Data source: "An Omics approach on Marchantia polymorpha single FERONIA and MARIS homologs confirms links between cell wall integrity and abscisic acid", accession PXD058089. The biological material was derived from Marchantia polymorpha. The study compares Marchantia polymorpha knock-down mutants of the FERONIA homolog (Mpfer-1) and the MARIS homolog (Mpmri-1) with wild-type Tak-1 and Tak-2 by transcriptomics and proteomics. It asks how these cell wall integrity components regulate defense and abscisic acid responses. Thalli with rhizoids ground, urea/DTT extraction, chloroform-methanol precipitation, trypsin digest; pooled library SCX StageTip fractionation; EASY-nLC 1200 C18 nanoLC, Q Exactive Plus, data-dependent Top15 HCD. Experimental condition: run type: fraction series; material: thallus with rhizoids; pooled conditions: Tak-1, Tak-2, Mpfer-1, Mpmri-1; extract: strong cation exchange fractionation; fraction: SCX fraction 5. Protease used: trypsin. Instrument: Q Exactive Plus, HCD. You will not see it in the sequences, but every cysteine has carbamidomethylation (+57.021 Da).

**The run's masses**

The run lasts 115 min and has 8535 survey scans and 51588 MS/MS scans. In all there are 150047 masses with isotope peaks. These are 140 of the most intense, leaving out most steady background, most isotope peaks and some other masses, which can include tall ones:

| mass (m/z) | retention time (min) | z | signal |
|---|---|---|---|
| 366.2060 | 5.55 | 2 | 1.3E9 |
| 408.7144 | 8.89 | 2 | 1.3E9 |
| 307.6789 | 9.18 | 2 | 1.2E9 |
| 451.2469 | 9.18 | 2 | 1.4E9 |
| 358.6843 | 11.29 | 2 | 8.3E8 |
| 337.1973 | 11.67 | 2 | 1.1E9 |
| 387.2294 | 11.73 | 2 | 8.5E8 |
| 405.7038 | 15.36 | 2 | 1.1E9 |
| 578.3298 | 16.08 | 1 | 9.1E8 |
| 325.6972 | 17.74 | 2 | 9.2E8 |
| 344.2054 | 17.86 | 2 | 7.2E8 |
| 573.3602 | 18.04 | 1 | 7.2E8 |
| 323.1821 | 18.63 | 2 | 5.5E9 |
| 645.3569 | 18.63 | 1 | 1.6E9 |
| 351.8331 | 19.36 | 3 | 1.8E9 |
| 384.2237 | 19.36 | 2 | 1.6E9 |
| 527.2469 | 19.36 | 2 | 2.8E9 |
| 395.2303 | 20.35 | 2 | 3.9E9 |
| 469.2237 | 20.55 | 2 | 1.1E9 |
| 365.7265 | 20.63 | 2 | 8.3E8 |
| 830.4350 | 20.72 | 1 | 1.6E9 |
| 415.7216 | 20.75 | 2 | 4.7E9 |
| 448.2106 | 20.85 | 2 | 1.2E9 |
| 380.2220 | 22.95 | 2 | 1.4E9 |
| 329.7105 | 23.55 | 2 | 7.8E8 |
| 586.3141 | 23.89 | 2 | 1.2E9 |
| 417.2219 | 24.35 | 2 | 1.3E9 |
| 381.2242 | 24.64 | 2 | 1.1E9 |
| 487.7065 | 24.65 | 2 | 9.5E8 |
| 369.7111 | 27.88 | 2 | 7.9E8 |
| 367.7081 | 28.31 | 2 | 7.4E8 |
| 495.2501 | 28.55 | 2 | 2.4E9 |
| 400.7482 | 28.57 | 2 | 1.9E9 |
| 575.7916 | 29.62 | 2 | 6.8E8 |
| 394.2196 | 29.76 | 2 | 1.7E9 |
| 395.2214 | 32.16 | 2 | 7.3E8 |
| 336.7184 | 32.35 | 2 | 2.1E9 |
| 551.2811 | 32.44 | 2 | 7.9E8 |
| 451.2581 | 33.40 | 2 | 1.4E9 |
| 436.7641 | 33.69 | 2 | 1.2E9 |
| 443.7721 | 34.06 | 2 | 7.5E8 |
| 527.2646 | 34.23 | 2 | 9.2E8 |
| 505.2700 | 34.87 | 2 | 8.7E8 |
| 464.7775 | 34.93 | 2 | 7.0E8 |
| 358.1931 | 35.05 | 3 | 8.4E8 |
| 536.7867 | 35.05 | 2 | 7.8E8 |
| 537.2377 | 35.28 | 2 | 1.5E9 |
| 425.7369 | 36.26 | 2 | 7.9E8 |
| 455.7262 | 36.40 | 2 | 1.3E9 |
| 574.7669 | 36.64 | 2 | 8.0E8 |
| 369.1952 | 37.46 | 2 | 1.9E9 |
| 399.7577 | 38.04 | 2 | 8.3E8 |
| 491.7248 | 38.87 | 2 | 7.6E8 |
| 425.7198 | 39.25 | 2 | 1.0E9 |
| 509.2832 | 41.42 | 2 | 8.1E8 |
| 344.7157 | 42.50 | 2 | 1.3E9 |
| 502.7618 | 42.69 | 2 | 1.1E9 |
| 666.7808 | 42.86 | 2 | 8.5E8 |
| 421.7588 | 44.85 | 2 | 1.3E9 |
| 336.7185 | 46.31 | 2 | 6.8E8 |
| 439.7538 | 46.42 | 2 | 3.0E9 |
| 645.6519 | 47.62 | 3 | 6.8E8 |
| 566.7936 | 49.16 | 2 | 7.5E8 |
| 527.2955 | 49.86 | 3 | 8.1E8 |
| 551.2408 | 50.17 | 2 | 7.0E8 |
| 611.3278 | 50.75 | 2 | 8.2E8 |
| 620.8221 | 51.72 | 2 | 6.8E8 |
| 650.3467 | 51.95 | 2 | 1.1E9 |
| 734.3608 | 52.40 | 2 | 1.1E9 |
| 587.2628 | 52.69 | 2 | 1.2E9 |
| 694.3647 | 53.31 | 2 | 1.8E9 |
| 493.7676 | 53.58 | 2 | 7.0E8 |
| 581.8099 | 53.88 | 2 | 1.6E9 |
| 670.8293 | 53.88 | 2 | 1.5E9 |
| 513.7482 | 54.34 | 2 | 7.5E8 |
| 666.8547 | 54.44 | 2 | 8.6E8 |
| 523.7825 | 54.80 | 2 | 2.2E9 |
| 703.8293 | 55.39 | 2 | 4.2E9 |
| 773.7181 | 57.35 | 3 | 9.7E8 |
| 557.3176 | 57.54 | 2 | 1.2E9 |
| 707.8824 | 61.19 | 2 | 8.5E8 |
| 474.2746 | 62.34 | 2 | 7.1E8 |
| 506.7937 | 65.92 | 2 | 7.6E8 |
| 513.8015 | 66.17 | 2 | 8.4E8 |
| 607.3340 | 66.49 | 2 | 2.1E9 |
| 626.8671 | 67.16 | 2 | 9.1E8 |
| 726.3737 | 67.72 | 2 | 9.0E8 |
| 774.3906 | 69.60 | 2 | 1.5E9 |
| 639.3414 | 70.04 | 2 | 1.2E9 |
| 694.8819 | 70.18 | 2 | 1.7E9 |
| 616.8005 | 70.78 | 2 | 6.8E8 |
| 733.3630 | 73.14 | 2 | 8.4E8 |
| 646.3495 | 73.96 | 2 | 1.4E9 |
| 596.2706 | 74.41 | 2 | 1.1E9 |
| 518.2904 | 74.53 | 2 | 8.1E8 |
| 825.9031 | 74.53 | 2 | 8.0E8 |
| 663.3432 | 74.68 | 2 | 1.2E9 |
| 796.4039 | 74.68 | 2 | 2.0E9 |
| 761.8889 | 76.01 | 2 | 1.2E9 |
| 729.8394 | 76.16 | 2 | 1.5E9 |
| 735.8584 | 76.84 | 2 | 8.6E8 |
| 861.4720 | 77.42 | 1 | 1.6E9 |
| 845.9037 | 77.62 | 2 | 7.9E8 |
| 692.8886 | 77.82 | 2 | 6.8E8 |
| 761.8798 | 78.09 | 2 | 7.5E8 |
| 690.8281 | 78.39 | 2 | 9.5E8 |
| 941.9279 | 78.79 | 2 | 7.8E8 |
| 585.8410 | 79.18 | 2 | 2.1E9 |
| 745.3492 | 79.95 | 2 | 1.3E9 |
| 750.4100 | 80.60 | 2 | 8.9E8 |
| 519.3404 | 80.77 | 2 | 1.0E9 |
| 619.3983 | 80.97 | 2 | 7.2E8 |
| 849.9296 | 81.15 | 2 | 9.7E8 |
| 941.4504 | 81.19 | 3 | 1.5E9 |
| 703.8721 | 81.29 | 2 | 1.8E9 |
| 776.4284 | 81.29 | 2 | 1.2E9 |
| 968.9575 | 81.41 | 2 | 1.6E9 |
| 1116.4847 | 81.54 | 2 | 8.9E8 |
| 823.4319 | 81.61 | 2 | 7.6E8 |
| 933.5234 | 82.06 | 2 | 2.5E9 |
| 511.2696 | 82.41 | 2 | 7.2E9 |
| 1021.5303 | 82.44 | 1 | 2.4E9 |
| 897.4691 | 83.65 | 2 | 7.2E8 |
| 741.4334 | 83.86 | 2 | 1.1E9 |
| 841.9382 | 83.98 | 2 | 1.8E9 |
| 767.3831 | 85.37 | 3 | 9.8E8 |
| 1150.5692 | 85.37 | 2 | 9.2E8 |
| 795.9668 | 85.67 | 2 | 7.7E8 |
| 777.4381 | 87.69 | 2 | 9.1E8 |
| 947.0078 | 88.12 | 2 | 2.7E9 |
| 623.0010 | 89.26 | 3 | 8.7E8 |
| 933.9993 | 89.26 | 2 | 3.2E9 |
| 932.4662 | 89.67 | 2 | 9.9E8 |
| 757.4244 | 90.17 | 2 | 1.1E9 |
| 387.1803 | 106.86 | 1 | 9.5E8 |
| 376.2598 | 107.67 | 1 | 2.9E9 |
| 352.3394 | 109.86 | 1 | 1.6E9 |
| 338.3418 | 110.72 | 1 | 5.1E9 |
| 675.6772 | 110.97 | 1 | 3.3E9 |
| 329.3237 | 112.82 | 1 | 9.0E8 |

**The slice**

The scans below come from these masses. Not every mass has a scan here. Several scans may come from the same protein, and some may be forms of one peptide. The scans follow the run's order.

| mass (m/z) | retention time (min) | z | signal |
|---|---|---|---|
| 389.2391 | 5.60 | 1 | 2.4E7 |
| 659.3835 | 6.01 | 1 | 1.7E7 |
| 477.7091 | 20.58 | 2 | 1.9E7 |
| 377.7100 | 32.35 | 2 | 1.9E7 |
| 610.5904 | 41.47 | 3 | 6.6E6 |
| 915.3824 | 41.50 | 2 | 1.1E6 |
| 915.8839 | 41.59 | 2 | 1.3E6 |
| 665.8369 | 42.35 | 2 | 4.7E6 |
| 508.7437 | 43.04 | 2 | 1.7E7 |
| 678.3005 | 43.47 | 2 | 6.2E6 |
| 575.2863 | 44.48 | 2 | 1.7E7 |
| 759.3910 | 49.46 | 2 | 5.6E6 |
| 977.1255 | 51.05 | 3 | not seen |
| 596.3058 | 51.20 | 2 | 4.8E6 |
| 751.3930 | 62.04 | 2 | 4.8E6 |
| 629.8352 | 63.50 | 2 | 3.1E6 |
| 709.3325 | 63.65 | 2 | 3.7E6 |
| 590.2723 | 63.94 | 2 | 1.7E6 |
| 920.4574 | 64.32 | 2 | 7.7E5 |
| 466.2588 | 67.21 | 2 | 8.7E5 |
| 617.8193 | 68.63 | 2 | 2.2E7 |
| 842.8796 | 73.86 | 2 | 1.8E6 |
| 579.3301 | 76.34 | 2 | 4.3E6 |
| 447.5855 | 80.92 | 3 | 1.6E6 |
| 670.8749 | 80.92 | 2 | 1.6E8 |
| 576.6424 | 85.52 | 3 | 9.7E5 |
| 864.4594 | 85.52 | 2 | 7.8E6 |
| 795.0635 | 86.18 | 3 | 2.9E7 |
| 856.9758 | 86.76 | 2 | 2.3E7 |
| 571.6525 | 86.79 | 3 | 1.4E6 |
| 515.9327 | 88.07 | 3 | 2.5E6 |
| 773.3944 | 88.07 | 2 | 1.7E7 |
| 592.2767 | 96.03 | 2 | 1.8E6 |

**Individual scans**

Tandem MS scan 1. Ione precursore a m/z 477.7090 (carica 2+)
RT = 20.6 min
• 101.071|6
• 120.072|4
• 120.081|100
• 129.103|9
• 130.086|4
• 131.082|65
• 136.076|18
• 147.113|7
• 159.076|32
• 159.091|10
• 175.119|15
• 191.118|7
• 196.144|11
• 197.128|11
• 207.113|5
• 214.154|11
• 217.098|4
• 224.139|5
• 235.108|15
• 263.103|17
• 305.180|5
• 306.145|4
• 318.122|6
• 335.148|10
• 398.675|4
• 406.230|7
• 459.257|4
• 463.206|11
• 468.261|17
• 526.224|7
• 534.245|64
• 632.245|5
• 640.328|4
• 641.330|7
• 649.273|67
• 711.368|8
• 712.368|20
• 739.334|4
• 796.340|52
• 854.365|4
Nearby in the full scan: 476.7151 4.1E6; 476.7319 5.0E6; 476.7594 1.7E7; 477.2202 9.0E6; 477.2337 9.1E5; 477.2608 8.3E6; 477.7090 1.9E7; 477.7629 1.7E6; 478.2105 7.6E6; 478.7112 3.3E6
ID: SAFDAQCR - almost certain, 99%
From: starch synthase (Mp_3g25350, A0AAF6B4N0)
Fragment matches: 101.07 Imm-Q; 120.08 Imm-F; 131.08 a2; 159.08 b2; 175.12 y1; 235.11 internal-FD-CO; 263.10 internal-FD; 306.15 b3; 318.12 y2-NH3; 335.15 y2; 398.68 y6++; 463.21 y3; 534.25 y4; 632.25 y5-NH3; 649.27 y5; 796.34 y6

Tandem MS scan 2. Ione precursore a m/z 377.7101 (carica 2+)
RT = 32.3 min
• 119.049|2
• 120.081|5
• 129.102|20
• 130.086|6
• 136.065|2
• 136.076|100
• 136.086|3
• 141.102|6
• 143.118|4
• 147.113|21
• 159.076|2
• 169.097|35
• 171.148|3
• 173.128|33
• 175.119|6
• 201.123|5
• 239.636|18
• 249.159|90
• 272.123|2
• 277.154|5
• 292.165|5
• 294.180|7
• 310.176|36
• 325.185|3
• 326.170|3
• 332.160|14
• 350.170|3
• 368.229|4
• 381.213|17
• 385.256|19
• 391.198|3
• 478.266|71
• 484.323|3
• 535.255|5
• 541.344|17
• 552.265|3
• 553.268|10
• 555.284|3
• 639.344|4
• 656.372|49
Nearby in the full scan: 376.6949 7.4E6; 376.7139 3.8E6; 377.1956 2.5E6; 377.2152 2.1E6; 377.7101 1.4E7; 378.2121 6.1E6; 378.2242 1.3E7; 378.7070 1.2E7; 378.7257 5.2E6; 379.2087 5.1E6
ID: unassigned

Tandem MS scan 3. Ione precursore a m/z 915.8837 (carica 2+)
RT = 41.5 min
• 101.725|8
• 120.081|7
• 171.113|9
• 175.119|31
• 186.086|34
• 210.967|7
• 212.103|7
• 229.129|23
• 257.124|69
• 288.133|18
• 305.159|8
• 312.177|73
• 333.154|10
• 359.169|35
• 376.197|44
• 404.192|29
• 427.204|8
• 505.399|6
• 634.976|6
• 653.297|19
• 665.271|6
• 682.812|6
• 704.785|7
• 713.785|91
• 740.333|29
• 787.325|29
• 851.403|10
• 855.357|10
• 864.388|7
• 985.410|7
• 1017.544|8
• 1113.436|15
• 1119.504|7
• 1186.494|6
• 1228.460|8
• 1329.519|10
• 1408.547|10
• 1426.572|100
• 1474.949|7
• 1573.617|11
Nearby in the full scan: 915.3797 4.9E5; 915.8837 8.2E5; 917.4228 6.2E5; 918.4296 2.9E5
ID: GGAAFPTDEEDSPEDHR selected as M+1 - almost certain, 99%
From: Uncharacterized protein (AXG93_2958s1510, A0A176VH69)
Fragment matches: 120.08 Imm-F; 175.12 y1; 186.09 b3; 229.13 a4; 257.12 b4; 312.18 y2; 376.20 a5; 404.19 b5; 427.20 y3; 653.30 y5; 665.27 y11++; 704.79 y12-H2O++; 713.79 y12++; 740.33 y6; 787.33 y13++; 855.36 y7; 1113.44 y9; 1228.46 y10; 1329.52 y11; 1408.55 y12-H2O; 1426.57 y12; 1573.62 y13

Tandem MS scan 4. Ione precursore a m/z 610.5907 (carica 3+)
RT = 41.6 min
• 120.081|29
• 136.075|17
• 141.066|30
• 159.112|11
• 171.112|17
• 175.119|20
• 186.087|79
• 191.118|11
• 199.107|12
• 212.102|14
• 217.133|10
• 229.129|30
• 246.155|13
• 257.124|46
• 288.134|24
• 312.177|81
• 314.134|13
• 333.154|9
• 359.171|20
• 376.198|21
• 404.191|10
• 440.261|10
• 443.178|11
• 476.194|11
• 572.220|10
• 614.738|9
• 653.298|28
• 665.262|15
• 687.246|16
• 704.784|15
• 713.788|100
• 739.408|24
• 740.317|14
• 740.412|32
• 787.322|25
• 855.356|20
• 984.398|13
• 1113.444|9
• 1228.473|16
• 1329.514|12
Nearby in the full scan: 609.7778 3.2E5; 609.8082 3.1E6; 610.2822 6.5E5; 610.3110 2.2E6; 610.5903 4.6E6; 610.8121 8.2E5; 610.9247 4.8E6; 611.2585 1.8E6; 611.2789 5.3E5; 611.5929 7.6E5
ID: GGAAFPTDEEDSPEDHR - almost certain, 99%
From: Uncharacterized protein (AXG93_2958s1510, A0A176VH69)
Fragment matches: 120.08 Imm-F; 171.11 internal-PT-CO; 175.12 y1; 186.09 b3; 199.11 internal-PT; 229.13 a4; 257.12 b4; 312.18 y2; 314.13 internal-PTD; 376.20 a5; 404.19 b5; 443.18 internal-PTDE; 572.22 internal-PTDEE; 614.74 y10++; 653.30 y5; 665.26 y11++; 687.25 internal-PTDEED; 704.78 y12-H2O++; 713.79 y12++; 787.32 y13++; 855.36 y7; 984.40 y8; 1113.44 y9; 1228.47 y10; 1329.51 y11

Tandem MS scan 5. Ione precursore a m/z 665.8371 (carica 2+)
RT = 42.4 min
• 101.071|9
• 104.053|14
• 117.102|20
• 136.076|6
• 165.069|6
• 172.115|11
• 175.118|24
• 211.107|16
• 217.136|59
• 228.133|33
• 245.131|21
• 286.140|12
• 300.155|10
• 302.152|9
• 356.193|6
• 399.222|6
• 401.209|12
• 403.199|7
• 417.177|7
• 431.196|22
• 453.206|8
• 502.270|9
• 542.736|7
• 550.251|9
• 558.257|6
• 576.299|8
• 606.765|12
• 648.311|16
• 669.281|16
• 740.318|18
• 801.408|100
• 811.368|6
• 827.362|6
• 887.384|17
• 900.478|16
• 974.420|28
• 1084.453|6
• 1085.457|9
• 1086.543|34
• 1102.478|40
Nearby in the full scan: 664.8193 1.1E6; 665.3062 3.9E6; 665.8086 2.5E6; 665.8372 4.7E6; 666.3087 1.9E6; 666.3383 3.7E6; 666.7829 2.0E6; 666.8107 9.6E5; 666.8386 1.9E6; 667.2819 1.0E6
ID: MLGEVPQGSTSPK - highly likely, 90%
From: Uncharacterized protein (AXG93_2958s1510, A0A176VH69)
Fragment matches: 101.07 Imm-Q; 104.05 Imm-M; 217.14 a2; 245.13 b2; 286.14 internal-GEV; 300.16 internal-LGE; 302.15 b3; 399.22 internal-LGEV; 401.21 y8++; 403.20 a4; 431.20 b4; 576.30 y6; 801.41 y8; 900.48 y9; 1086.54 y11

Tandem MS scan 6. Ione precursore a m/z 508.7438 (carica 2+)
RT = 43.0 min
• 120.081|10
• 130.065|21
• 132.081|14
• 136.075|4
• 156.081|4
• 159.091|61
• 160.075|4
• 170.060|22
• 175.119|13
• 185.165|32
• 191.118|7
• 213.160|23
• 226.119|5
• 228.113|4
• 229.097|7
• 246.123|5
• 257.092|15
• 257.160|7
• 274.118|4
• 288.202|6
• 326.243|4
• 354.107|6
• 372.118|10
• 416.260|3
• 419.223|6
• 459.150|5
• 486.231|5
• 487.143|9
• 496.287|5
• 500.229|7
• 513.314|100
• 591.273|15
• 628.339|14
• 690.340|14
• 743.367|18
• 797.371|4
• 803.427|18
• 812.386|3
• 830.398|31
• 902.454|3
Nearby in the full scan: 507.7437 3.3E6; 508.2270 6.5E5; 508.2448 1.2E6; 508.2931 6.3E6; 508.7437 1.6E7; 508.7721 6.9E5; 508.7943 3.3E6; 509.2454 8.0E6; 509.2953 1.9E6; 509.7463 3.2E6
ID: WSDDPQLR - almost certain, 99%
From: AB hydrolase-1 domain-containing protein (Mp_1g09640, A0AAF6ANC1)
Fragment matches: 159.09 Imm-W; 175.12 y1; 226.12 internal-PQ; 246.12 a2; 257.16 y4++; 274.12 b2; 288.20 y2; 416.26 y3; 496.29 y4-NH3; 500.23 prec-NH3++; 513.31 y4; 628.34 y5; 743.37 y6; 812.39 y7-H2O; 830.40 y7

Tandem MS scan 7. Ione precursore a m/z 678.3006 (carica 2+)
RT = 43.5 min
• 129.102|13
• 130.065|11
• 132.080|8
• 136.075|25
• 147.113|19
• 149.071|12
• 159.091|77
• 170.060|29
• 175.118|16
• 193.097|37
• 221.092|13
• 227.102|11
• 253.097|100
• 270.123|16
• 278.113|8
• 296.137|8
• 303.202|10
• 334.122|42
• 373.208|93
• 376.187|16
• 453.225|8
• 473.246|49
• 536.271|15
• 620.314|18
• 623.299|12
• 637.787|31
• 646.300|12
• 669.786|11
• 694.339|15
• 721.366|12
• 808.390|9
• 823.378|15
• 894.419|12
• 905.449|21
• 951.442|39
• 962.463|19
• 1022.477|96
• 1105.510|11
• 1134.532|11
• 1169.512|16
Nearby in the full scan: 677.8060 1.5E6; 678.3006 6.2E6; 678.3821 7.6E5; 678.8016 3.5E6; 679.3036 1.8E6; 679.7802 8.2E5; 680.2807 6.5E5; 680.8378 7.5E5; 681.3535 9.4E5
ID: WM(+15.99)AGAEASYPEK - almost certain, 99%
From: starch synthase (Mp_3g25350, A0AAF6B4N0)
Fragment matches: 129.10 y1-H2O; 136.08 Imm-Y; 147.11 y1; 159.09 Imm-W; 227.10 internal-PE; 270.12 b2-CH4SO; 334.12 b2; 373.21 y3; 536.27 y4; 623.30 y5; 646.30 prec-CH4SO++; 669.79 prec-NH3++; 694.34 y6; 823.38 y7; 894.42 y8; 951.44 y9; 1022.48 y10; 1105.51 y11-CH4SO; 1169.51 y11

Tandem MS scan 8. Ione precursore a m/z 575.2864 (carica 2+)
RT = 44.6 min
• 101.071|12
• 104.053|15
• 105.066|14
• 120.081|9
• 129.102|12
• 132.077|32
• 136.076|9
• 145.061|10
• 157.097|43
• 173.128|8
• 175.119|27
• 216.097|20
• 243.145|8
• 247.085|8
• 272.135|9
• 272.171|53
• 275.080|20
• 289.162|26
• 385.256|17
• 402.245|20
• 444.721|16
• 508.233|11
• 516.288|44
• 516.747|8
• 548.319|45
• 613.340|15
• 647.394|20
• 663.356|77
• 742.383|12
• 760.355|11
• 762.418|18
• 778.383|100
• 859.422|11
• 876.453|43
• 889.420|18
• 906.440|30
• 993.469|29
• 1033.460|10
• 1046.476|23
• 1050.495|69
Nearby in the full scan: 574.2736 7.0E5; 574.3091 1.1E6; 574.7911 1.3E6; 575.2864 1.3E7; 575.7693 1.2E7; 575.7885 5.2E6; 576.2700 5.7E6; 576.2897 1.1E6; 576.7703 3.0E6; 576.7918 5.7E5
ID: VGSQDFNINR - almost certain, 99%
From: DUF1499 domain-containing protein (Mp_3g02270, A0AAF6AWN1)
Fragment matches: 101.07 Imm-Q; 120.08 Imm-F; 129.10 a2; 145.06 internal-GS; 157.10 b2; 175.12 y1; 216.10 internal-SQ; 272.14 y2-NH3; 289.16 y2; 402.25 y3; 444.72 y7-H2O++; 516.29 y4; 516.75 y9-H2O++; 663.36 y5; 778.38 y6; 889.42 y7-NH3; 906.44 y7; 993.47 y8; 1033.46 y9-NH3; 1050.50 y9
Probable second peptide in the scan: NCNDVYIPR [z=2] - 272.17 y2; 275.08 b2; 385.26 y3; 548.32 y4; 762.42 y6; 876.45 y7

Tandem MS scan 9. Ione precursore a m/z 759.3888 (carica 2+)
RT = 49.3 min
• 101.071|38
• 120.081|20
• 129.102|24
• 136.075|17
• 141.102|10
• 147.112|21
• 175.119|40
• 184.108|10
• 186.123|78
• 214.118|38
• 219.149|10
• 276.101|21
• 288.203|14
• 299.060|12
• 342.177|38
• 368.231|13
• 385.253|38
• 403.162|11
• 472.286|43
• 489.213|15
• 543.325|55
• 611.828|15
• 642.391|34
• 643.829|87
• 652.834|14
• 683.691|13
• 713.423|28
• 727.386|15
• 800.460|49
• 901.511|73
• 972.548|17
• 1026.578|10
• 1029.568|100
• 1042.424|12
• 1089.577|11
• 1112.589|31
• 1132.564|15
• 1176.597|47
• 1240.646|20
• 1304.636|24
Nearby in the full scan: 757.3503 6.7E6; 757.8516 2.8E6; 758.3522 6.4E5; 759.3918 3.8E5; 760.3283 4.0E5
ID: NVQM(+15.99)GATSAVASPLR - almost certain, 99%
From: starch synthase (Mp_3g25350, A0AAF6B4N0)
Fragment matches: 101.07 Imm-Q; 175.12 y1; 186.12 a2; 214.12 b2; 276.10 internal-QM(+15.99); 288.20 y2; 342.18 b3; 368.23 y3-NH3; 385.25 y3; 472.29 y4; 489.21 b4; 543.33 y5; 642.39 y6; 643.83 y13-H2O++; 652.83 y13++; 713.42 y7; 727.39 prec-CH4SO++; 800.46 y8; 901.51 y9; 972.55 y10; 1029.57 y11; 1176.60 y12

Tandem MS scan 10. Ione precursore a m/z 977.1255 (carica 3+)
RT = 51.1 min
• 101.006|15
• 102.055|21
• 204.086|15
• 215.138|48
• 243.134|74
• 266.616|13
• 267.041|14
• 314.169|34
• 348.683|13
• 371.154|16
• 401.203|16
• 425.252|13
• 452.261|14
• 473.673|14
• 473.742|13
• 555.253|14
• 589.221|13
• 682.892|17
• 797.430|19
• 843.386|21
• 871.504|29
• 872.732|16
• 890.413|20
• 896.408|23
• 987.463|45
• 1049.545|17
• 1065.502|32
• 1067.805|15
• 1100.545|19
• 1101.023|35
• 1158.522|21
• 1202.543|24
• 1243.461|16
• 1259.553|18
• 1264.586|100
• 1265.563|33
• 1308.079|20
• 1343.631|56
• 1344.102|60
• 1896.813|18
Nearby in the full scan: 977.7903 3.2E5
ID: LEASPDDAGVGSSVSNNNNPTQVEGEGRK selected as M+1 - highly likely, 90%
From: Leucine-rich repeat-containing N-terminal plant-type domain-containing protein (Mp_3g08430, A0AAF6AYN8)
Fragment matches: 102.06 Imm-E; 215.14 a2; 243.13 b2; 314.17 b3; 371.15 internal-ASPD; 401.20 b4; 987.46 y19++; 1065.50 y21++; 1101.02 y22++; 1158.52 y23++; 1264.59 y25++; 1308.08 y26++; 1343.63 y27++

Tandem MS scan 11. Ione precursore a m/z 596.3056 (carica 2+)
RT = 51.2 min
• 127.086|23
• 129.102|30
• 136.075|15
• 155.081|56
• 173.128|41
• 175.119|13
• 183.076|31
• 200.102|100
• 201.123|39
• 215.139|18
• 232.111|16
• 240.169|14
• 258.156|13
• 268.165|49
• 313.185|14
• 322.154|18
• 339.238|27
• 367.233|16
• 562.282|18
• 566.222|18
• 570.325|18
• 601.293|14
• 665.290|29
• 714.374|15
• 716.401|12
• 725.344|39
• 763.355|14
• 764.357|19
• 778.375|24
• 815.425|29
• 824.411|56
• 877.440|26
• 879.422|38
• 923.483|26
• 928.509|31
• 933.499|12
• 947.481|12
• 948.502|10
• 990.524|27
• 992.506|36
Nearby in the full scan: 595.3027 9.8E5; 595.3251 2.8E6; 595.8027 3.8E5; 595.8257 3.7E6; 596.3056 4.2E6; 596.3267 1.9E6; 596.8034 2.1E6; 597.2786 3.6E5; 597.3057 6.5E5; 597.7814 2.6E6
ID: AQLTLVEDM(+15.99)R - almost certain, 99%
From: AB hydrolase-1 domain-containing protein (Mp_1g09640, A0AAF6ANC1)
Fragment matches: 175.12 y1; 183.08 b2-NH3; 200.10 b2; 258.16 y2-CH4SO; 313.19 b3; 322.15 y2; 566.22 y4; 601.29 y5-CH4SO; 665.29 y5; 714.37 y6-CH4SO; 778.38 y6; 815.43 y7-CH4SO; 879.42 y7; 928.51 y8-CH4SO; 992.51 y8
Probable second peptide in the scan: GPLVVYGTEGAK [z=2] - 155.08 b2; 268.17 b3; 367.23 b4; 562.28 y6; 725.34 y7; 824.41 y8; 923.48 y9

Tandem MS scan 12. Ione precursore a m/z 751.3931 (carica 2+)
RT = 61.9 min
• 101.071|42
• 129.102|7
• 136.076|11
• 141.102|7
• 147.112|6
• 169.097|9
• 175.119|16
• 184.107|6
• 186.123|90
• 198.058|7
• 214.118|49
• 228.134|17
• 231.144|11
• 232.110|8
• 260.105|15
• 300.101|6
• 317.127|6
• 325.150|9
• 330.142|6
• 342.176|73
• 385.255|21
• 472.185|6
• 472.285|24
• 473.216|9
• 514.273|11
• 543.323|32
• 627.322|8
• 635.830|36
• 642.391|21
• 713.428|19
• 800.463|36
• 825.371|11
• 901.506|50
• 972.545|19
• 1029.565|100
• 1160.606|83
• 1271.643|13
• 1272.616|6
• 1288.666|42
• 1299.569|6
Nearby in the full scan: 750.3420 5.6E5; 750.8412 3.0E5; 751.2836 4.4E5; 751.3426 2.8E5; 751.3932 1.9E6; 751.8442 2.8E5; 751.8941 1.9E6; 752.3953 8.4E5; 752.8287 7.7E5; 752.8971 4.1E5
Against scan 9, this peptide measures about 15.99 Da lighter. Shared peaks include scan 9's y4, y5, y6, y7, y8, y9, y10 and y11. Shifted by that mass: scan 9's b4 to 473.22, y12 to 1160.61.
ID: NVQMGATSAVASPLR - almost certain, 99%
From: starch synthase (Mp_3g25350, A0AAF6B4N0)
Fragment matches: 101.07 Imm-Q; 175.12 y1; 186.12 a2; 214.12 b2; 228.13 internal-VQ; 232.11 internal-QM-CO; 260.11 internal-QM; 317.13 internal-QMG; 325.15 b3-NH3; 342.18 b3; 385.26 y3; 472.29 y4; 473.22 b4; 543.32 y5; 635.83 y13-H2O++; 642.39 y6; 713.43 y7; 800.46 y8; 901.51 y9; 972.55 y10; 1029.57 y11; 1160.61 y12; 1271.64 y13-NH3; 1288.67 y13

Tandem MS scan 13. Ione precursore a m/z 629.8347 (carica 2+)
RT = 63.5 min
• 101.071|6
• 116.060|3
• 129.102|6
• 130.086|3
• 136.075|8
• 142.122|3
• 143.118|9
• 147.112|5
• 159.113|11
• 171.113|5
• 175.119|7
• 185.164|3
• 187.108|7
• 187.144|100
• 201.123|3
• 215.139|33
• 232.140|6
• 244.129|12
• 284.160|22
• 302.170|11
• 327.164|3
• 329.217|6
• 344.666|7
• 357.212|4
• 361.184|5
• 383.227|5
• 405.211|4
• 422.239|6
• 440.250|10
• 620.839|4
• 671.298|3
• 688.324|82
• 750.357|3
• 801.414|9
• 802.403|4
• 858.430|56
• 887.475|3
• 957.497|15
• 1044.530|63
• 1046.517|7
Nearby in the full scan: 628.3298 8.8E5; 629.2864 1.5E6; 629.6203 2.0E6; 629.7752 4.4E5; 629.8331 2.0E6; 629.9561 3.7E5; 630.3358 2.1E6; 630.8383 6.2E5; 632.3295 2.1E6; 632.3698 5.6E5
ID: TISVGLPTEEGR - almost certain, 99%
From: AAA+ ATPase domain-containing protein (AXG93_1783s1130, A0A176VC03)
Fragment matches: 143.12 internal-GL-CO; 159.11 internal-SV-CO; 171.11 internal-GL; 175.12 y1; 187.11 internal-SV; 187.14 a2; 201.12 internal-IS; 215.14 b2; 232.14 y2; 244.13 internal-SVG; 284.16 b3-H2O; 302.17 b3; 344.67 y6++; 357.21 internal-ISVG; 361.18 y3; 383.23 b4-H2O; 440.25 b5-H2O; 671.30 y6-NH3; 688.32 y6; 801.41 y7; 858.43 y8; 957.50 y9; 1044.53 y10

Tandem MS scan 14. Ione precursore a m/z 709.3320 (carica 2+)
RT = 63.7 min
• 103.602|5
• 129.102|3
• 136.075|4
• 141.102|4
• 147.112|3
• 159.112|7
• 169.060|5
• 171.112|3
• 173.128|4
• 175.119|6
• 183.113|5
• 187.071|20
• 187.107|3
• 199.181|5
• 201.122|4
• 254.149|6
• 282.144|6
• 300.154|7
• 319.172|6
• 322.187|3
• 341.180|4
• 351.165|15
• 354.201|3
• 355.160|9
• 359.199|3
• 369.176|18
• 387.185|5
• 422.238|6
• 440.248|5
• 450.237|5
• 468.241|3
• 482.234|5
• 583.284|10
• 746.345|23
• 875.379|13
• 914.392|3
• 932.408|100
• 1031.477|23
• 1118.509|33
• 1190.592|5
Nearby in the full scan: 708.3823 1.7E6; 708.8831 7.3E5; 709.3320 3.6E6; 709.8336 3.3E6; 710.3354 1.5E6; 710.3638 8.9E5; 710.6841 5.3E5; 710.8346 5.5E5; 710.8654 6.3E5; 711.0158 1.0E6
ID: EGLSVGEYTYSGR - almost certain, 99%
From: Kinesin motor domain-containing protein (Mp_1g23880, A0AAF6ATM3)
Fragment matches: 136.08 Imm-Y; 159.11 internal-SV-CO; 169.06 b2-H2O; 171.11 internal-GL; 173.13 internal-LS-CO; 175.12 y1; 183.11 internal-LS-H2O; 187.07 b2; 187.11 internal-SV; 201.12 internal-LS; 282.14 b3-H2O; 300.15 b3; 319.17 y3; 369.18 b4-H2O; 387.19 b4; 468.24 b5-H2O; 482.23 y4; 583.28 y5; 746.35 y6; 875.38 y7; 914.39 y8-H2O; 932.41 y8; 1031.48 y9; 1118.51 y10

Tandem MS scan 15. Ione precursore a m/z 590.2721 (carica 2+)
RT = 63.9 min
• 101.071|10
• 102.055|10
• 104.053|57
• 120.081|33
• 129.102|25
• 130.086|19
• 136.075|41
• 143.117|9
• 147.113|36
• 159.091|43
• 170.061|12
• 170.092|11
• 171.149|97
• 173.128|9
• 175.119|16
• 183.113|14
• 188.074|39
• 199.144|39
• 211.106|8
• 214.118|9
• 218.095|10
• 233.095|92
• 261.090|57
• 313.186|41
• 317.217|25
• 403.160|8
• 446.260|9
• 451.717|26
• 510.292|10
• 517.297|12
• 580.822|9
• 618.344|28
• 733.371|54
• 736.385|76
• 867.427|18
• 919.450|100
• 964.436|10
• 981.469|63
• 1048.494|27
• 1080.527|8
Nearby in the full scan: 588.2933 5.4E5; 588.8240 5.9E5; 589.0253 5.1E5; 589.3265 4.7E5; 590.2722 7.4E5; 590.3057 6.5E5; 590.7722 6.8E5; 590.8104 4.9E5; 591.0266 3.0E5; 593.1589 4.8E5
ID: MEWDTAEGLK - almost certain, 99%
From: AAA+ ATPase domain-containing protein (AXG93_868s1080, A0A176VLT5)
Fragment matches: 102.06 Imm-E; 104.05 Imm-M; 129.10 y1-H2O; 130.09 y1-NH3; 147.11 y1; 159.09 Imm-W; 233.10 a2; 261.09 b2; 317.22 y3; 403.16 internal-WDT; 446.26 y4; 451.72 y8-NH3++; 517.30 y5; 618.34 y6; 733.37 y7; 919.45 y8; 1048.49 y9
Probable second peptide in the scan: VVNMPESYLK [z=2] - 199.14 b2; 313.19 b3; 510.29 y4; 736.39 y6; 867.43 y7; 981.47 y8

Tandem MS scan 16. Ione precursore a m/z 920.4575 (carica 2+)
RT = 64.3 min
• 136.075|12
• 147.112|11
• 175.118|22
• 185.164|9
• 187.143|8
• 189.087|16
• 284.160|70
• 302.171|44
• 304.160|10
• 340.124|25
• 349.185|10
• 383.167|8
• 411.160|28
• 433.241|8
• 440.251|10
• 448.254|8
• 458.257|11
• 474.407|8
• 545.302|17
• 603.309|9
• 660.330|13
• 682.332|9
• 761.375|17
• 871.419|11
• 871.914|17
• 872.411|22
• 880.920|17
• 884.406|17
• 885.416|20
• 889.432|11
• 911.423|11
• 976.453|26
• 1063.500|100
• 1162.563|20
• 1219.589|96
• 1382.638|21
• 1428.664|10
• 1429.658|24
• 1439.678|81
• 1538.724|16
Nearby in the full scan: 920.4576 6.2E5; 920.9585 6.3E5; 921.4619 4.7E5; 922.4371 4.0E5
ID: STIVGYGVSSQTDQIER - almost certain, 99%
From: Pentatricopeptide repeat-containing protein-mitochondrial domain-containing protein (AXG93_3857s1120, A0A176W395)
Fragment matches: 136.08 Imm-Y; 175.12 y1; 189.09 b2; 284.16 b3-H2O; 302.17 b3; 304.16 y2; 433.24 internal-IVGY; 440.25 b5-H2O; 458.26 b5; 545.30 y4; 603.31 b6-H2O; 660.33 y5; 761.38 y6; 871.42 y7-H2O; 872.41 y7-NH3; 889.43 y7; 976.45 y8; 1063.50 y9; 1162.56 y10; 1219.59 y11; 1382.64 y12; 1439.68 y13; 1538.72 y14

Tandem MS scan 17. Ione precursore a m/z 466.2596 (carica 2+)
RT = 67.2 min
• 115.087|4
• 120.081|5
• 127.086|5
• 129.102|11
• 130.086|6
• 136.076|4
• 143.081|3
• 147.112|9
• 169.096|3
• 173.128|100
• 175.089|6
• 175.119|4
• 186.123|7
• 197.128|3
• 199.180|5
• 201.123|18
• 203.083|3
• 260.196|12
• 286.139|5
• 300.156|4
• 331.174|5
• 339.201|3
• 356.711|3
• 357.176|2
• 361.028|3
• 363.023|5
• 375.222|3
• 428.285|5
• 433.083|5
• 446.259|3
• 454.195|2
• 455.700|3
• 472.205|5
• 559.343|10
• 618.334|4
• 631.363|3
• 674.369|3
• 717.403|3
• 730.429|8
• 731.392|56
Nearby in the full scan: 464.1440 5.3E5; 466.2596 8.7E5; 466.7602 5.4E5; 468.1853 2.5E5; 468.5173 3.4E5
ID: SLGDLADLK - almost certain, 99%
From: Leucine-rich repeat-containing N-terminal plant-type domain-containing protein (Mp_3g08430, A0AAF6AYN8)
Fragment matches: 129.10 y1-H2O; 130.09 y1-NH3; 147.11 y1; 173.13 a2; 201.12 b2; 260.20 y2; 286.14 internal-LGD; 300.16 internal-DLA; 357.18 internal-GDLA; 375.22 y3; 446.26 y4; 559.34 y5; 674.37 y6; 731.39 y7

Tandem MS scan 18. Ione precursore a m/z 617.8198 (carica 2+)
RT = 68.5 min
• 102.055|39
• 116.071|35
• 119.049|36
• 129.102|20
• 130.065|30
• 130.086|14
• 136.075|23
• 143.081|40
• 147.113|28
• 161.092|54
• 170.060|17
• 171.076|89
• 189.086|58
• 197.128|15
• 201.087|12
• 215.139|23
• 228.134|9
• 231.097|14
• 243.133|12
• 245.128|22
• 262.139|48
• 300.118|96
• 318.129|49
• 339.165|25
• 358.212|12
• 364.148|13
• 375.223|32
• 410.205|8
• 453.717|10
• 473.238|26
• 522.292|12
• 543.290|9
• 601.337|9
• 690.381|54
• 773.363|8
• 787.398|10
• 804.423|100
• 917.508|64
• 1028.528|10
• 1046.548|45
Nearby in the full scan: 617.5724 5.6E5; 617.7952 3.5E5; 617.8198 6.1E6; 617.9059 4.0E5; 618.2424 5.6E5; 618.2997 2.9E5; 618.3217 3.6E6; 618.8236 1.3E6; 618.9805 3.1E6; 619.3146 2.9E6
ID: STELNAPFIDK - almost certain, 99%
From: a variant or close relative of AB hydrolase-1 domain-containing protein (Mp_1g09640, A0AAF6ANC1)
Fragment matches: 102.06 Imm-E; 129.10 y1-H2O; 130.09 y1-NH3; 147.11 y1; 161.09 a2; 171.08 b2-H2O; 189.09 b2; 215.14 internal-EL-CO; 228.13 internal-LN; 231.10 internal-TE; 243.13 internal-EL; 245.13 internal-PF; 262.14 y2; 300.12 b3-H2O; 318.13 b3; 358.21 internal-PFI; 375.22 y3; 473.24 internal-PFID; 522.29 y4; 601.34 y5-H2O; 690.38 y6; 787.40 y7-NH3; 804.42 y7; 917.51 y8; 1046.55 y9

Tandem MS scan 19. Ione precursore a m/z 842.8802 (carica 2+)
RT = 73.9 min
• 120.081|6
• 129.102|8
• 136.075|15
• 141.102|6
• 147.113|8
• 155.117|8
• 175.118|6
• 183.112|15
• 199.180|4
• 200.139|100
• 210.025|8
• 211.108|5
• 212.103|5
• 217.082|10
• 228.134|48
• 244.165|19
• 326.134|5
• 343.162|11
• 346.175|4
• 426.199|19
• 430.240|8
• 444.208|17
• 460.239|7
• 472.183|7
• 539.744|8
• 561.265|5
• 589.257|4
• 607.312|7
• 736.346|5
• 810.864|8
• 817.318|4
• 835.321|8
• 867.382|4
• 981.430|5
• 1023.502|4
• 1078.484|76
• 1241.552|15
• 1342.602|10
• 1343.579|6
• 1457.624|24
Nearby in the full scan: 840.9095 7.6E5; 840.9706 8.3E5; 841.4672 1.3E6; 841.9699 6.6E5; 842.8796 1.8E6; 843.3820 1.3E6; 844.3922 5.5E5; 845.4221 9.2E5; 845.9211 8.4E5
ID: NIDTYPNMEFSEPK - almost certain, 99%
From: AAA+ ATPase domain-containing protein (AXG93_1783s1130, A0A176VC03)
Fragment matches: 120.08 Imm-F; 129.10 y1-H2O; 136.08 Imm-Y; 147.11 y1; 200.14 a2; 211.11 b2-NH3; 212.10 internal-PN; 217.08 internal-DT; 228.13 b2; 244.17 y2; 326.13 b3-NH3; 343.16 b3; 426.20 b4-H2O; 444.21 b4; 460.24 y4; 472.18 internal-PNME; 539.74 y9++; 589.26 b5-H2O; 607.31 y5; 736.35 y6; 867.38 y7; 981.43 y8; 1078.48 y9; 1241.55 y10; 1342.60 y11; 1457.62 y12

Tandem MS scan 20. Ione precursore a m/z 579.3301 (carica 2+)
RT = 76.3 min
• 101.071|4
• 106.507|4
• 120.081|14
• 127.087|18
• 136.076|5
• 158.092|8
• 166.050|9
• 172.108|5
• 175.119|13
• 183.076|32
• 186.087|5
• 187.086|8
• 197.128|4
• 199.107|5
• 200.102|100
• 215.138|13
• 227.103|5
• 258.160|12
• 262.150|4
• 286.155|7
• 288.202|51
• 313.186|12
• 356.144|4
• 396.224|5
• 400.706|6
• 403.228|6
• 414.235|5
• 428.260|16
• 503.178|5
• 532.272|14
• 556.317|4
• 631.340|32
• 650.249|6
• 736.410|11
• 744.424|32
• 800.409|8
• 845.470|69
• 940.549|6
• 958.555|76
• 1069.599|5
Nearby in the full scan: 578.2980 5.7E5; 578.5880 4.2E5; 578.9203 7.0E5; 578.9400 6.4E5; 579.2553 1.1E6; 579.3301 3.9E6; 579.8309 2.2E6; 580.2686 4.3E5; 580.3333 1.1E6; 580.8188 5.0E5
ID: AQLTLVEDLR - almost certain, 99%
From: a variant or close relative of AB hydrolase-1 domain-containing protein (Mp_1g09640, A0AAF6ANC1)
Fragment matches: 101.07 Imm-Q; 158.09 y1-NH3; 172.11 a2; 175.12 y1; 183.08 b2-NH3; 197.13 internal-LT-H2O; 200.10 b2; 215.14 internal-LT; 288.20 y2; 313.19 b3; 396.22 b4-H2O; 403.23 y3; 414.24 b4; 532.27 y4; 631.34 y5; 744.42 y6; 845.47 y7; 940.55 y8-H2O; 958.56 y8

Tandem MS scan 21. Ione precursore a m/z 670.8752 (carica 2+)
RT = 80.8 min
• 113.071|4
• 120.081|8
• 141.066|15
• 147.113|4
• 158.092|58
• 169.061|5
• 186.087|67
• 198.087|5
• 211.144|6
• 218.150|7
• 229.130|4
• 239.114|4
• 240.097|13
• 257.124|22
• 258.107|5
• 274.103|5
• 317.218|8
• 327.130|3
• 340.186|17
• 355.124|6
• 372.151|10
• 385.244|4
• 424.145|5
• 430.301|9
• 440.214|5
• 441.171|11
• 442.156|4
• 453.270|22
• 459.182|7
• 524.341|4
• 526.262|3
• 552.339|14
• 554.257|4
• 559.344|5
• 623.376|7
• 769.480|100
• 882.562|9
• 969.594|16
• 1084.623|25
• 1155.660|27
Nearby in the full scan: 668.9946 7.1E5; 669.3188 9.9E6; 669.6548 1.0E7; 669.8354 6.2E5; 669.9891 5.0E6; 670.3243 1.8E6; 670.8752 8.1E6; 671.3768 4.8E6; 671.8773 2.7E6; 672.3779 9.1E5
ID: NAADSIPLELVAK - almost certain, 99%
From: Eukaryotic translation initiation factor 3 subunit K (Mp_5g18860, A0AAF6BJW0)
Fragment matches: 147.11 y1; 158.09 a2; 169.06 b2-NH3; 186.09 b2; 211.14 internal-IP; 218.15 y2; 229.13 a3; 239.11 b3-H2O; 240.10 b3-NH3; 257.12 b3; 258.11 internal-AAD; 274.10 internal-ADS; 317.22 y3; 340.19 internal-PLE; 355.12 b4-NH3; 372.15 b4; 385.24 y7++; 430.30 y4; 441.17 b5-H2O; 442.16 b5-NH3; 453.27 internal-IPLE; 459.18 b5; 552.34 internal-PLELV; 554.26 b6-H2O; 559.34 y5; 623.38 internal-PLELVA; 769.48 y7; 882.56 y8; 969.59 y9; 1084.62 y10; 1155.66 y11

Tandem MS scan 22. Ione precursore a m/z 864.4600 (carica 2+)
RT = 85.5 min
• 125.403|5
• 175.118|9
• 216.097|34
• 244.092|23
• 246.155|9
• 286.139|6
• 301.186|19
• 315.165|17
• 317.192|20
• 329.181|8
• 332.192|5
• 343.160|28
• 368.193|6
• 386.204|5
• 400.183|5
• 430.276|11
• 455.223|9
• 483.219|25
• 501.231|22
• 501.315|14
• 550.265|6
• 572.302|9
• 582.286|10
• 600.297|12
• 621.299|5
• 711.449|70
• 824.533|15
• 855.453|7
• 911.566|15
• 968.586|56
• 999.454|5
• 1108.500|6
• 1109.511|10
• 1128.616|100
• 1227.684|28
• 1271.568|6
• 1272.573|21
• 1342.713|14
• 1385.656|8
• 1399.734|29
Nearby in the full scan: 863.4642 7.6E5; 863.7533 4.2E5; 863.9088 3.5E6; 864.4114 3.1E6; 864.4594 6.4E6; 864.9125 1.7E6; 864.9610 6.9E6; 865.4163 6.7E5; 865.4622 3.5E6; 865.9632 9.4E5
ID: TGGLGDVCGSLPIALAAR - almost certain, 99%
From: starch synthase (Mp_3g25350, A0AAF6B4N0)
Fragment matches: 175.12 y1; 216.10 b3; 246.16 y2; 286.14 internal-LGD; 301.19 a4; 317.19 y3; 329.18 b4; 368.19 b5-H2O; 386.20 b5; 430.28 y4; 483.22 b6-H2O; 501.23 b6; 501.32 y5; 572.30 a7; 582.29 b7-H2O; 600.30 b7; 711.45 y7; 824.53 y8; 855.45 prec-H2O++; 911.57 y9; 968.59 y10; 999.45 b11-H2O; 1128.62 y11; 1227.68 y12; 1342.71 y13; 1399.73 y14
Probable second peptide in the scan: GADVIYSDVWASMGQK [z=2] - 244.09 b3; 332.19 y3; 343.16 b4; 550.27 y5; 621.30 y6; 1108.50 y10; 1271.57 y11

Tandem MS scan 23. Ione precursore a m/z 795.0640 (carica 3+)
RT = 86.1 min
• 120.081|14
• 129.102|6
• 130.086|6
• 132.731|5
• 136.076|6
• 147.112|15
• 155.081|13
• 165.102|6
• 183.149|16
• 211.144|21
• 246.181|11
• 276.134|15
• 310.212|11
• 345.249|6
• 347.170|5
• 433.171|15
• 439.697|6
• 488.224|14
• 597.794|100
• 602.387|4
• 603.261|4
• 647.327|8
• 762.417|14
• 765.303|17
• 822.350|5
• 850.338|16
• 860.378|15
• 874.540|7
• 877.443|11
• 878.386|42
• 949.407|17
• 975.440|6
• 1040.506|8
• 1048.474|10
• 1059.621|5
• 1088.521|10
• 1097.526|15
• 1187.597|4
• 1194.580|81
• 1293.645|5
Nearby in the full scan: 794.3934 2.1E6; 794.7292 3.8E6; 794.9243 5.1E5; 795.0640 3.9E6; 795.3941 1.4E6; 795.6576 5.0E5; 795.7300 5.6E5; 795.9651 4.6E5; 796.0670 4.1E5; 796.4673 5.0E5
ID: unknown

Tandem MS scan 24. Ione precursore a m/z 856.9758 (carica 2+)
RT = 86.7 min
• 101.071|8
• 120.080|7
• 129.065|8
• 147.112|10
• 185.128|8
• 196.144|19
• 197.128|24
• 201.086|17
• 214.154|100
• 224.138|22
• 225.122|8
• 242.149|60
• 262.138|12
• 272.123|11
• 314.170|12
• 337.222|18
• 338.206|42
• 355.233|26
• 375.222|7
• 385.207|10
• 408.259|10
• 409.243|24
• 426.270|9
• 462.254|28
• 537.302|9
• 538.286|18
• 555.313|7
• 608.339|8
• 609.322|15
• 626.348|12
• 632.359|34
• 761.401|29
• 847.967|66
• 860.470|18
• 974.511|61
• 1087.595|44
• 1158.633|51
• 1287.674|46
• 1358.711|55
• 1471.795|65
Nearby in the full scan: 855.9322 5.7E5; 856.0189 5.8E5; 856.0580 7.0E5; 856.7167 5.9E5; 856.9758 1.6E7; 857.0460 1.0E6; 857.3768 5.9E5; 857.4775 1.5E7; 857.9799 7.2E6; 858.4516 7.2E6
ID: QILAEAINVEGLSLDK - almost certain, 99%
From: Eukaryotic translation initiation factor 3 subunit K (Mp_5g18860, A0AAF6BJW0)
Fragment matches: 101.07 a1; 147.11 y1; 185.13 internal-LA; 201.09 internal-AE; 214.15 a2; 224.14 b2-H2O; 225.12 b2-NH3; 242.15 b2; 262.14 y2; 272.12 internal-AEA; 314.17 internal-LAE; 337.22 b3-H2O; 338.21 b3-NH3; 355.23 b3; 375.22 y3; 385.21 internal-LAEA; 408.26 b4-H2O; 409.24 b4-NH3; 426.27 b4; 462.25 y4; 537.30 b5-H2O; 538.29 b5-NH3; 555.31 b5; 608.34 b6-H2O; 609.32 b6-NH3; 626.35 b6; 632.36 y6; 761.40 y7; 847.97 prec-H2O++; 860.47 y8; 974.51 y9; 1087.60 y10; 1158.63 y11; 1287.67 y12; 1358.71 y13; 1471.80 y14

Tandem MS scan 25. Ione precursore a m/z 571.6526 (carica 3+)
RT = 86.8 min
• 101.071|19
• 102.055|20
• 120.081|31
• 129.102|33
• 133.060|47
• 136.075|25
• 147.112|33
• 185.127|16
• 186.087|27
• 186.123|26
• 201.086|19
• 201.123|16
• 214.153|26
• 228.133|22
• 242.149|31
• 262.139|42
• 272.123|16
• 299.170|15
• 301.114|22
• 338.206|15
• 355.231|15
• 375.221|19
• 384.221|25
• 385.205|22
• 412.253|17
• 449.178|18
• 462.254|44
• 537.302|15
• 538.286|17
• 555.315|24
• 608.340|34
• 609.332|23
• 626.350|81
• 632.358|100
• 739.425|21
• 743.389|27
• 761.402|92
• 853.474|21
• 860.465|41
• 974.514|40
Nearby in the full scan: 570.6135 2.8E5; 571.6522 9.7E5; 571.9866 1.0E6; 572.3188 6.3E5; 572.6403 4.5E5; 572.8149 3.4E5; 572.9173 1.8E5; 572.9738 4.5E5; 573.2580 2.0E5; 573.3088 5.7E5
The same neutral mass as scan 24, at another charge and at about the same time. Shared peaks include scan 24's y1, y2, y3, y4, y6, y7, y8 and y9.
ID: QILAEAINVEGLSLDK - almost certain, 99%
From: Eukaryotic translation initiation factor 3 subunit K (Mp_5g18860, A0AAF6BJW0)
Fragment matches: 101.07 a1; 102.06 Imm-E; 129.10 y1-H2O; 147.11 y1; 185.13 internal-LA; 201.09 internal-AE; 201.12 internal-LS; 214.15 a2; 228.13 internal-IN; 242.15 b2; 262.14 y2; 272.12 internal-AEA; 299.17 internal-AIN; 338.21 b3-NH3; 355.23 b3; 375.22 y3; 385.21 internal-LAEA; 462.25 y4; 537.30 b5-H2O; 538.29 b5-NH3; 555.32 b5; 608.34 b6-H2O; 626.35 b6; 632.36 y6; 739.43 b7; 743.39 y7-H2O; 761.40 y7; 853.47 b8; 860.47 y8; 974.51 y9

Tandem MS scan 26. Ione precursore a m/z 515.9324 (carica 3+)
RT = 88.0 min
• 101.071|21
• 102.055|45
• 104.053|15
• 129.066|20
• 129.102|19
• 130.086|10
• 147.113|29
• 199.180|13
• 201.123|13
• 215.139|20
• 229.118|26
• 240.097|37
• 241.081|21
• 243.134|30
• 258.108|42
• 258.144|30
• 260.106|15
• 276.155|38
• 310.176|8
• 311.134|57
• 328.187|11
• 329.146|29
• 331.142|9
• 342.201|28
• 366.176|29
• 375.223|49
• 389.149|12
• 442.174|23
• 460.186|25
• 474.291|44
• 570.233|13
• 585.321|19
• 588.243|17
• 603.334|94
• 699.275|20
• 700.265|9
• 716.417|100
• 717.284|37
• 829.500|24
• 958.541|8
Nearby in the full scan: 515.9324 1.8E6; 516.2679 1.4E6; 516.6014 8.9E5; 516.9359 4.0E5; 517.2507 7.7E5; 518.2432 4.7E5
ID: EQAMQELIEVVEK - almost certain, 99%
From: DUF1499 domain-containing protein (Mp_3g02270, A0AAF6AWN1)
Fragment matches: 101.07 Imm-Q; 102.06 a1; 104.05 Imm-M; 129.10 y1-H2O; 130.09 y1-NH3; 147.11 y1; 201.12 internal-EV-CO; 215.14 internal-EL-CO; 229.12 internal-EV; 240.10 b2-H2O; 241.08 b2-NH3; 243.13 internal-EL; 258.11 b2; 258.14 y2-H2O; 260.11 internal-MQ; 276.16 y2; 310.18 internal-EVV-H2O; 311.13 b3-H2O; 328.19 internal-EVV; 329.15 b3; 331.14 internal-QAM; 342.20 internal-IEV; 375.22 y3; 389.15 internal-MQE; 442.17 b4-H2O; 460.19 b4; 474.29 y4; 570.23 b5-H2O; 585.32 y5-H2O; 588.24 b5; 603.33 y5; 699.28 b6-H2O; 700.27 b6-NH3; 716.42 y6; 717.28 b6; 829.50 y7; 958.54 y8

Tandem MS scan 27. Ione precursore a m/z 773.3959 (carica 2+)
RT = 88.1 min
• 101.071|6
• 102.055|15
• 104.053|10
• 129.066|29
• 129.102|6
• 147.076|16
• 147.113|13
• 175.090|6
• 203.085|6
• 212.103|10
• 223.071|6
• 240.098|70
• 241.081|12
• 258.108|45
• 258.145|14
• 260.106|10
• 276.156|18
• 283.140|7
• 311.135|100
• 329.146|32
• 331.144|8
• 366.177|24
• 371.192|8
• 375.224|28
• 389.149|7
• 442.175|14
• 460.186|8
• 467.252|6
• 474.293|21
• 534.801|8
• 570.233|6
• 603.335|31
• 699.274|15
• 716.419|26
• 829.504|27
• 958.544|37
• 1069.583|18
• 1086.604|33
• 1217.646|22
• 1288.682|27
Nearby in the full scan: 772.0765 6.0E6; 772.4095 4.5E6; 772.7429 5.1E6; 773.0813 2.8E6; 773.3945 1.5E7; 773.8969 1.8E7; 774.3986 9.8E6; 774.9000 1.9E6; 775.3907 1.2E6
Same neutral mass as scan 26, in a different charge state and at about the same time. The peaks in common include that scan's y1, y2, y3, y4, y5, y6, y7 and y8.
ID: EQAMQELIEVVEK - almost certain, 99%
From: DUF1499 domain-containing protein (Mp_3g02270, A0AAF6AWN1)
Fragment matches: 101.07 Imm-Q; 102.06 a1; 104.05 Imm-M; 129.10 y1-H2O; 147.11 y1; 175.09 internal-AM-CO; 203.09 internal-AM; 240.10 b2-H2O; 241.08 b2-NH3; 258.11 b2; 258.15 y2-H2O; 260.11 internal-MQ; 276.16 y2; 311.14 b3-H2O; 329.15 b3; 331.14 internal-QAM; 371.19 internal-QEL; 375.22 y3; 389.15 internal-MQE; 442.18 b4-H2O; 460.19 b4; 474.29 y4; 534.80 y9-H2O++; 570.23 b5-H2O; 603.34 y5; 699.27 b6-H2O; 716.42 y6; 829.50 y7; 958.54 y8; 1069.58 y9-NH3; 1086.60 y9; 1217.65 y10; 1288.68 y11

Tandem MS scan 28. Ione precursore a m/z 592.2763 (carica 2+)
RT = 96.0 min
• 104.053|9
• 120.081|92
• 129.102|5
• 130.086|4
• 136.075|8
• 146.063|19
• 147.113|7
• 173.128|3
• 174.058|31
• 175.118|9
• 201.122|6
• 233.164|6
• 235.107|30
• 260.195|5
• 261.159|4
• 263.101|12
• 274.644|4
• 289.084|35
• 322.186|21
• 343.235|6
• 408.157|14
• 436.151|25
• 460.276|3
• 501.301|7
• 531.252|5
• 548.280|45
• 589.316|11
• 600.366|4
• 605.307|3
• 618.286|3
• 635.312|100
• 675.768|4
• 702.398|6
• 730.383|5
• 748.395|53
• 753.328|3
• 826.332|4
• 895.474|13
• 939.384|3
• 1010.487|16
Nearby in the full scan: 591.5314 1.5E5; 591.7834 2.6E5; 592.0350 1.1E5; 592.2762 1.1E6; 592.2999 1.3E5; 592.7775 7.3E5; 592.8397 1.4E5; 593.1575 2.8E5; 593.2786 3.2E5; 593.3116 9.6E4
ID: (+42.01)-MDFLSPEFR - almost certain, 99%
From: Kinesin motor domain-containing protein (Mp_1g23880, A0AAF6ATM3)
Fragment matches: 104.05 Imm-M; 120.08 Imm-F; 146.06 a1; 173.13 internal-LS-CO; 174.06 b1; 175.12 y1; 201.12 internal-LS; 233.16 internal-FL-CO; 235.11 internal-DF-CO; 261.16 internal-FL; 263.10 internal-DF; 274.64 y4++; 289.08 b2; 322.19 y2; 408.16 a3; 436.15 b3; 531.25 y4-NH3; 548.28 y4; 618.29 y5-NH3; 635.31 y5; 730.38 y6-H2O; 748.40 y6; 1010.49 y8

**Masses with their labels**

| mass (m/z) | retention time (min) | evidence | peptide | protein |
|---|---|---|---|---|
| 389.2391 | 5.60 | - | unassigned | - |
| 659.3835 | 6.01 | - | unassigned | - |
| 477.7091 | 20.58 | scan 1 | SAFDAQCR | starch synthase (A0AAF6B4N0) |
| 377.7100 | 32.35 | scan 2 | unassigned | - |
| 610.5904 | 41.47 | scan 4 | GGAAFPTDEEDSPEDHR | Uncharacterized protein (A0A176VH69) |
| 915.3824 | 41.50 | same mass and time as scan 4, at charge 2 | GGAAFPTDEEDSPEDHR | Uncharacterized protein (A0A176VH69) |
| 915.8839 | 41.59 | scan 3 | GGAAFPTDEEDSPEDHR selected as M+1 | Uncharacterized protein (A0A176VH69) |
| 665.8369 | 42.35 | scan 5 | MLGEVPQGSTSPK | Uncharacterized protein (A0A176VH69) |
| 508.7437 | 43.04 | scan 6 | WSDDPQLR | AB hydrolase-1 domain-containing protein (A0AAF6ANC1) |
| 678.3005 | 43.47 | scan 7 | WM(+15.99)AGAEASYPEK | starch synthase (A0AAF6B4N0) |
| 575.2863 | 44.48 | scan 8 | VGSQDFNINR | DUF1499 domain-containing protein (A0AAF6AWN1) |
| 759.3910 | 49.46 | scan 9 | NVQM(+15.99)GATSAVASPLR | starch synthase (A0AAF6B4N0) |
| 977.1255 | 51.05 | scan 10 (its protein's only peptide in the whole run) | LEASPDDAGVGSSVSNNNNPTQVEGEGRK selected as M+1 | Leucine-rich repeat-containing N-terminal plant-type domain-containing protein (A0AAF6AYN8) (rests on one peptide) |
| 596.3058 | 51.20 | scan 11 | AQLTLVEDM(+15.99)R | AB hydrolase-1 domain-containing protein (A0AAF6ANC1) |
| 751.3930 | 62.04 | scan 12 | NVQMGATSAVASPLR | starch synthase (A0AAF6B4N0) |
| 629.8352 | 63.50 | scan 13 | TISVGLPTEEGR | AAA+ ATPase domain-containing protein (A0A176VC03) |
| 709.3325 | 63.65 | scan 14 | EGLSVGEYTYSGR | Kinesin motor domain-containing protein (A0AAF6ATM3) |
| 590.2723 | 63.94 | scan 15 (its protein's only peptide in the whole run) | MEWDTAEGLK | AAA+ ATPase domain-containing protein (A0A176VLT5) (rests on one peptide) |
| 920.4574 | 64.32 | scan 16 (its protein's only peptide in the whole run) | STIVGYGVSSQTDQIER | Pentatricopeptide repeat-containing protein-mitochondrial domain-containing protein (A0A176W395) (rests on one peptide) |
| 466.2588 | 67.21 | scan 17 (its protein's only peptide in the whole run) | SLGDLADLK | Leucine-rich repeat-containing N-terminal plant-type domain-containing protein (A0AAF6AYN8) (rests on one peptide) |
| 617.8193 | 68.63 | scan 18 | STELNAPFIDK | a variant or close relative of AB hydrolase-1 domain-containing protein (A0AAF6ANC1) |
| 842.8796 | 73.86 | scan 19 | NIDTYPNMEFSEPK | AAA+ ATPase domain-containing protein (A0A176VC03) |
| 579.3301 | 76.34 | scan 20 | AQLTLVEDLR | a variant or close relative of AB hydrolase-1 domain-containing protein (A0AAF6ANC1) |
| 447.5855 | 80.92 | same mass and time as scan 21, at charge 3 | NAADSIPLELVAK | Eukaryotic translation initiation factor 3 subunit K (A0AAF6BJW0) |
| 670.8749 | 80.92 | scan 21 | NAADSIPLELVAK | Eukaryotic translation initiation factor 3 subunit K (A0AAF6BJW0) |
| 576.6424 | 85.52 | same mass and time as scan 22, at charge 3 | TGGLGDVCGSLPIALAAR | starch synthase (A0AAF6B4N0) |
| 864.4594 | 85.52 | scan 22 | TGGLGDVCGSLPIALAAR | starch synthase (A0AAF6B4N0) |
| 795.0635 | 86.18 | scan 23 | unassigned | - |
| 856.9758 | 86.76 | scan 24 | QILAEAINVEGLSLDK | Eukaryotic translation initiation factor 3 subunit K (A0AAF6BJW0) |
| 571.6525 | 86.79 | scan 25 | QILAEAINVEGLSLDK | Eukaryotic translation initiation factor 3 subunit K (A0AAF6BJW0) |
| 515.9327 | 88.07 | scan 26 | EQAMQELIEVVEK | DUF1499 domain-containing protein (A0AAF6AWN1) |
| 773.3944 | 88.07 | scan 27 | EQAMQELIEVVEK | DUF1499 domain-containing protein (A0AAF6AWN1) |
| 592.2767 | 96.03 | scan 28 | (+42.01)-MDFLSPEFR | Kinesin motor domain-containing protein (A0AAF6ATM3) |

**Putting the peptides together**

- Scans 1, 7, 9, 12 and 22: 4 peptides of starch synthase (Mp_3g25350, A0AAF6B4N0). These scans cover residues 116-130, 181-198, 221-228 and 527-538 of its 675 residues.
- Scans 3, 4 and 5: 2 peptides of Uncharacterized protein (AXG93_2958s1510, A0A176VH69). These scans cover residues 266-282 and 289-301 of its 460 residues.
- Scans 6, 11, 18 and 20: 4 peptides of AB hydrolase-1 domain-containing protein (Mp_1g09640, A0AAF6ANC1) or of its close relatives.
- Scans 8, 26 and 27: 2 peptides of DUF1499 domain-containing protein (Mp_3g02270, A0AAF6AWN1). These scans cover residues 154-166 and 219-228 of its 248 residues.
- Scans 10 and 17: 2 peptides of Leucine-rich repeat-containing N-terminal plant-type domain-containing protein (Mp_3g08430, A0AAF6AYN8). These scans cover residues 579-587 and 834-862 of its 1078 residues.
- Scans 13 and 19: 2 peptides of AAA+ ATPase domain-containing protein (AXG93_1783s1130, A0A176VC03). These scans cover residues 529-540 and 659-672 of its 898 residues.
- Scans 14 and 28: 2 peptides of Kinesin motor domain-containing protein (Mp_1g23880, A0AAF6ATM3). These scans cover residues 107-115 and 590-602 of its 1030 residues.
- Scans 21, 24 and 25: 2 peptides of Eukaryotic translation initiation factor 3 subunit K (Mp_5g18860, A0AAF6BJW0). These scans cover residues 156-171 and 209-221 of its 227 residues.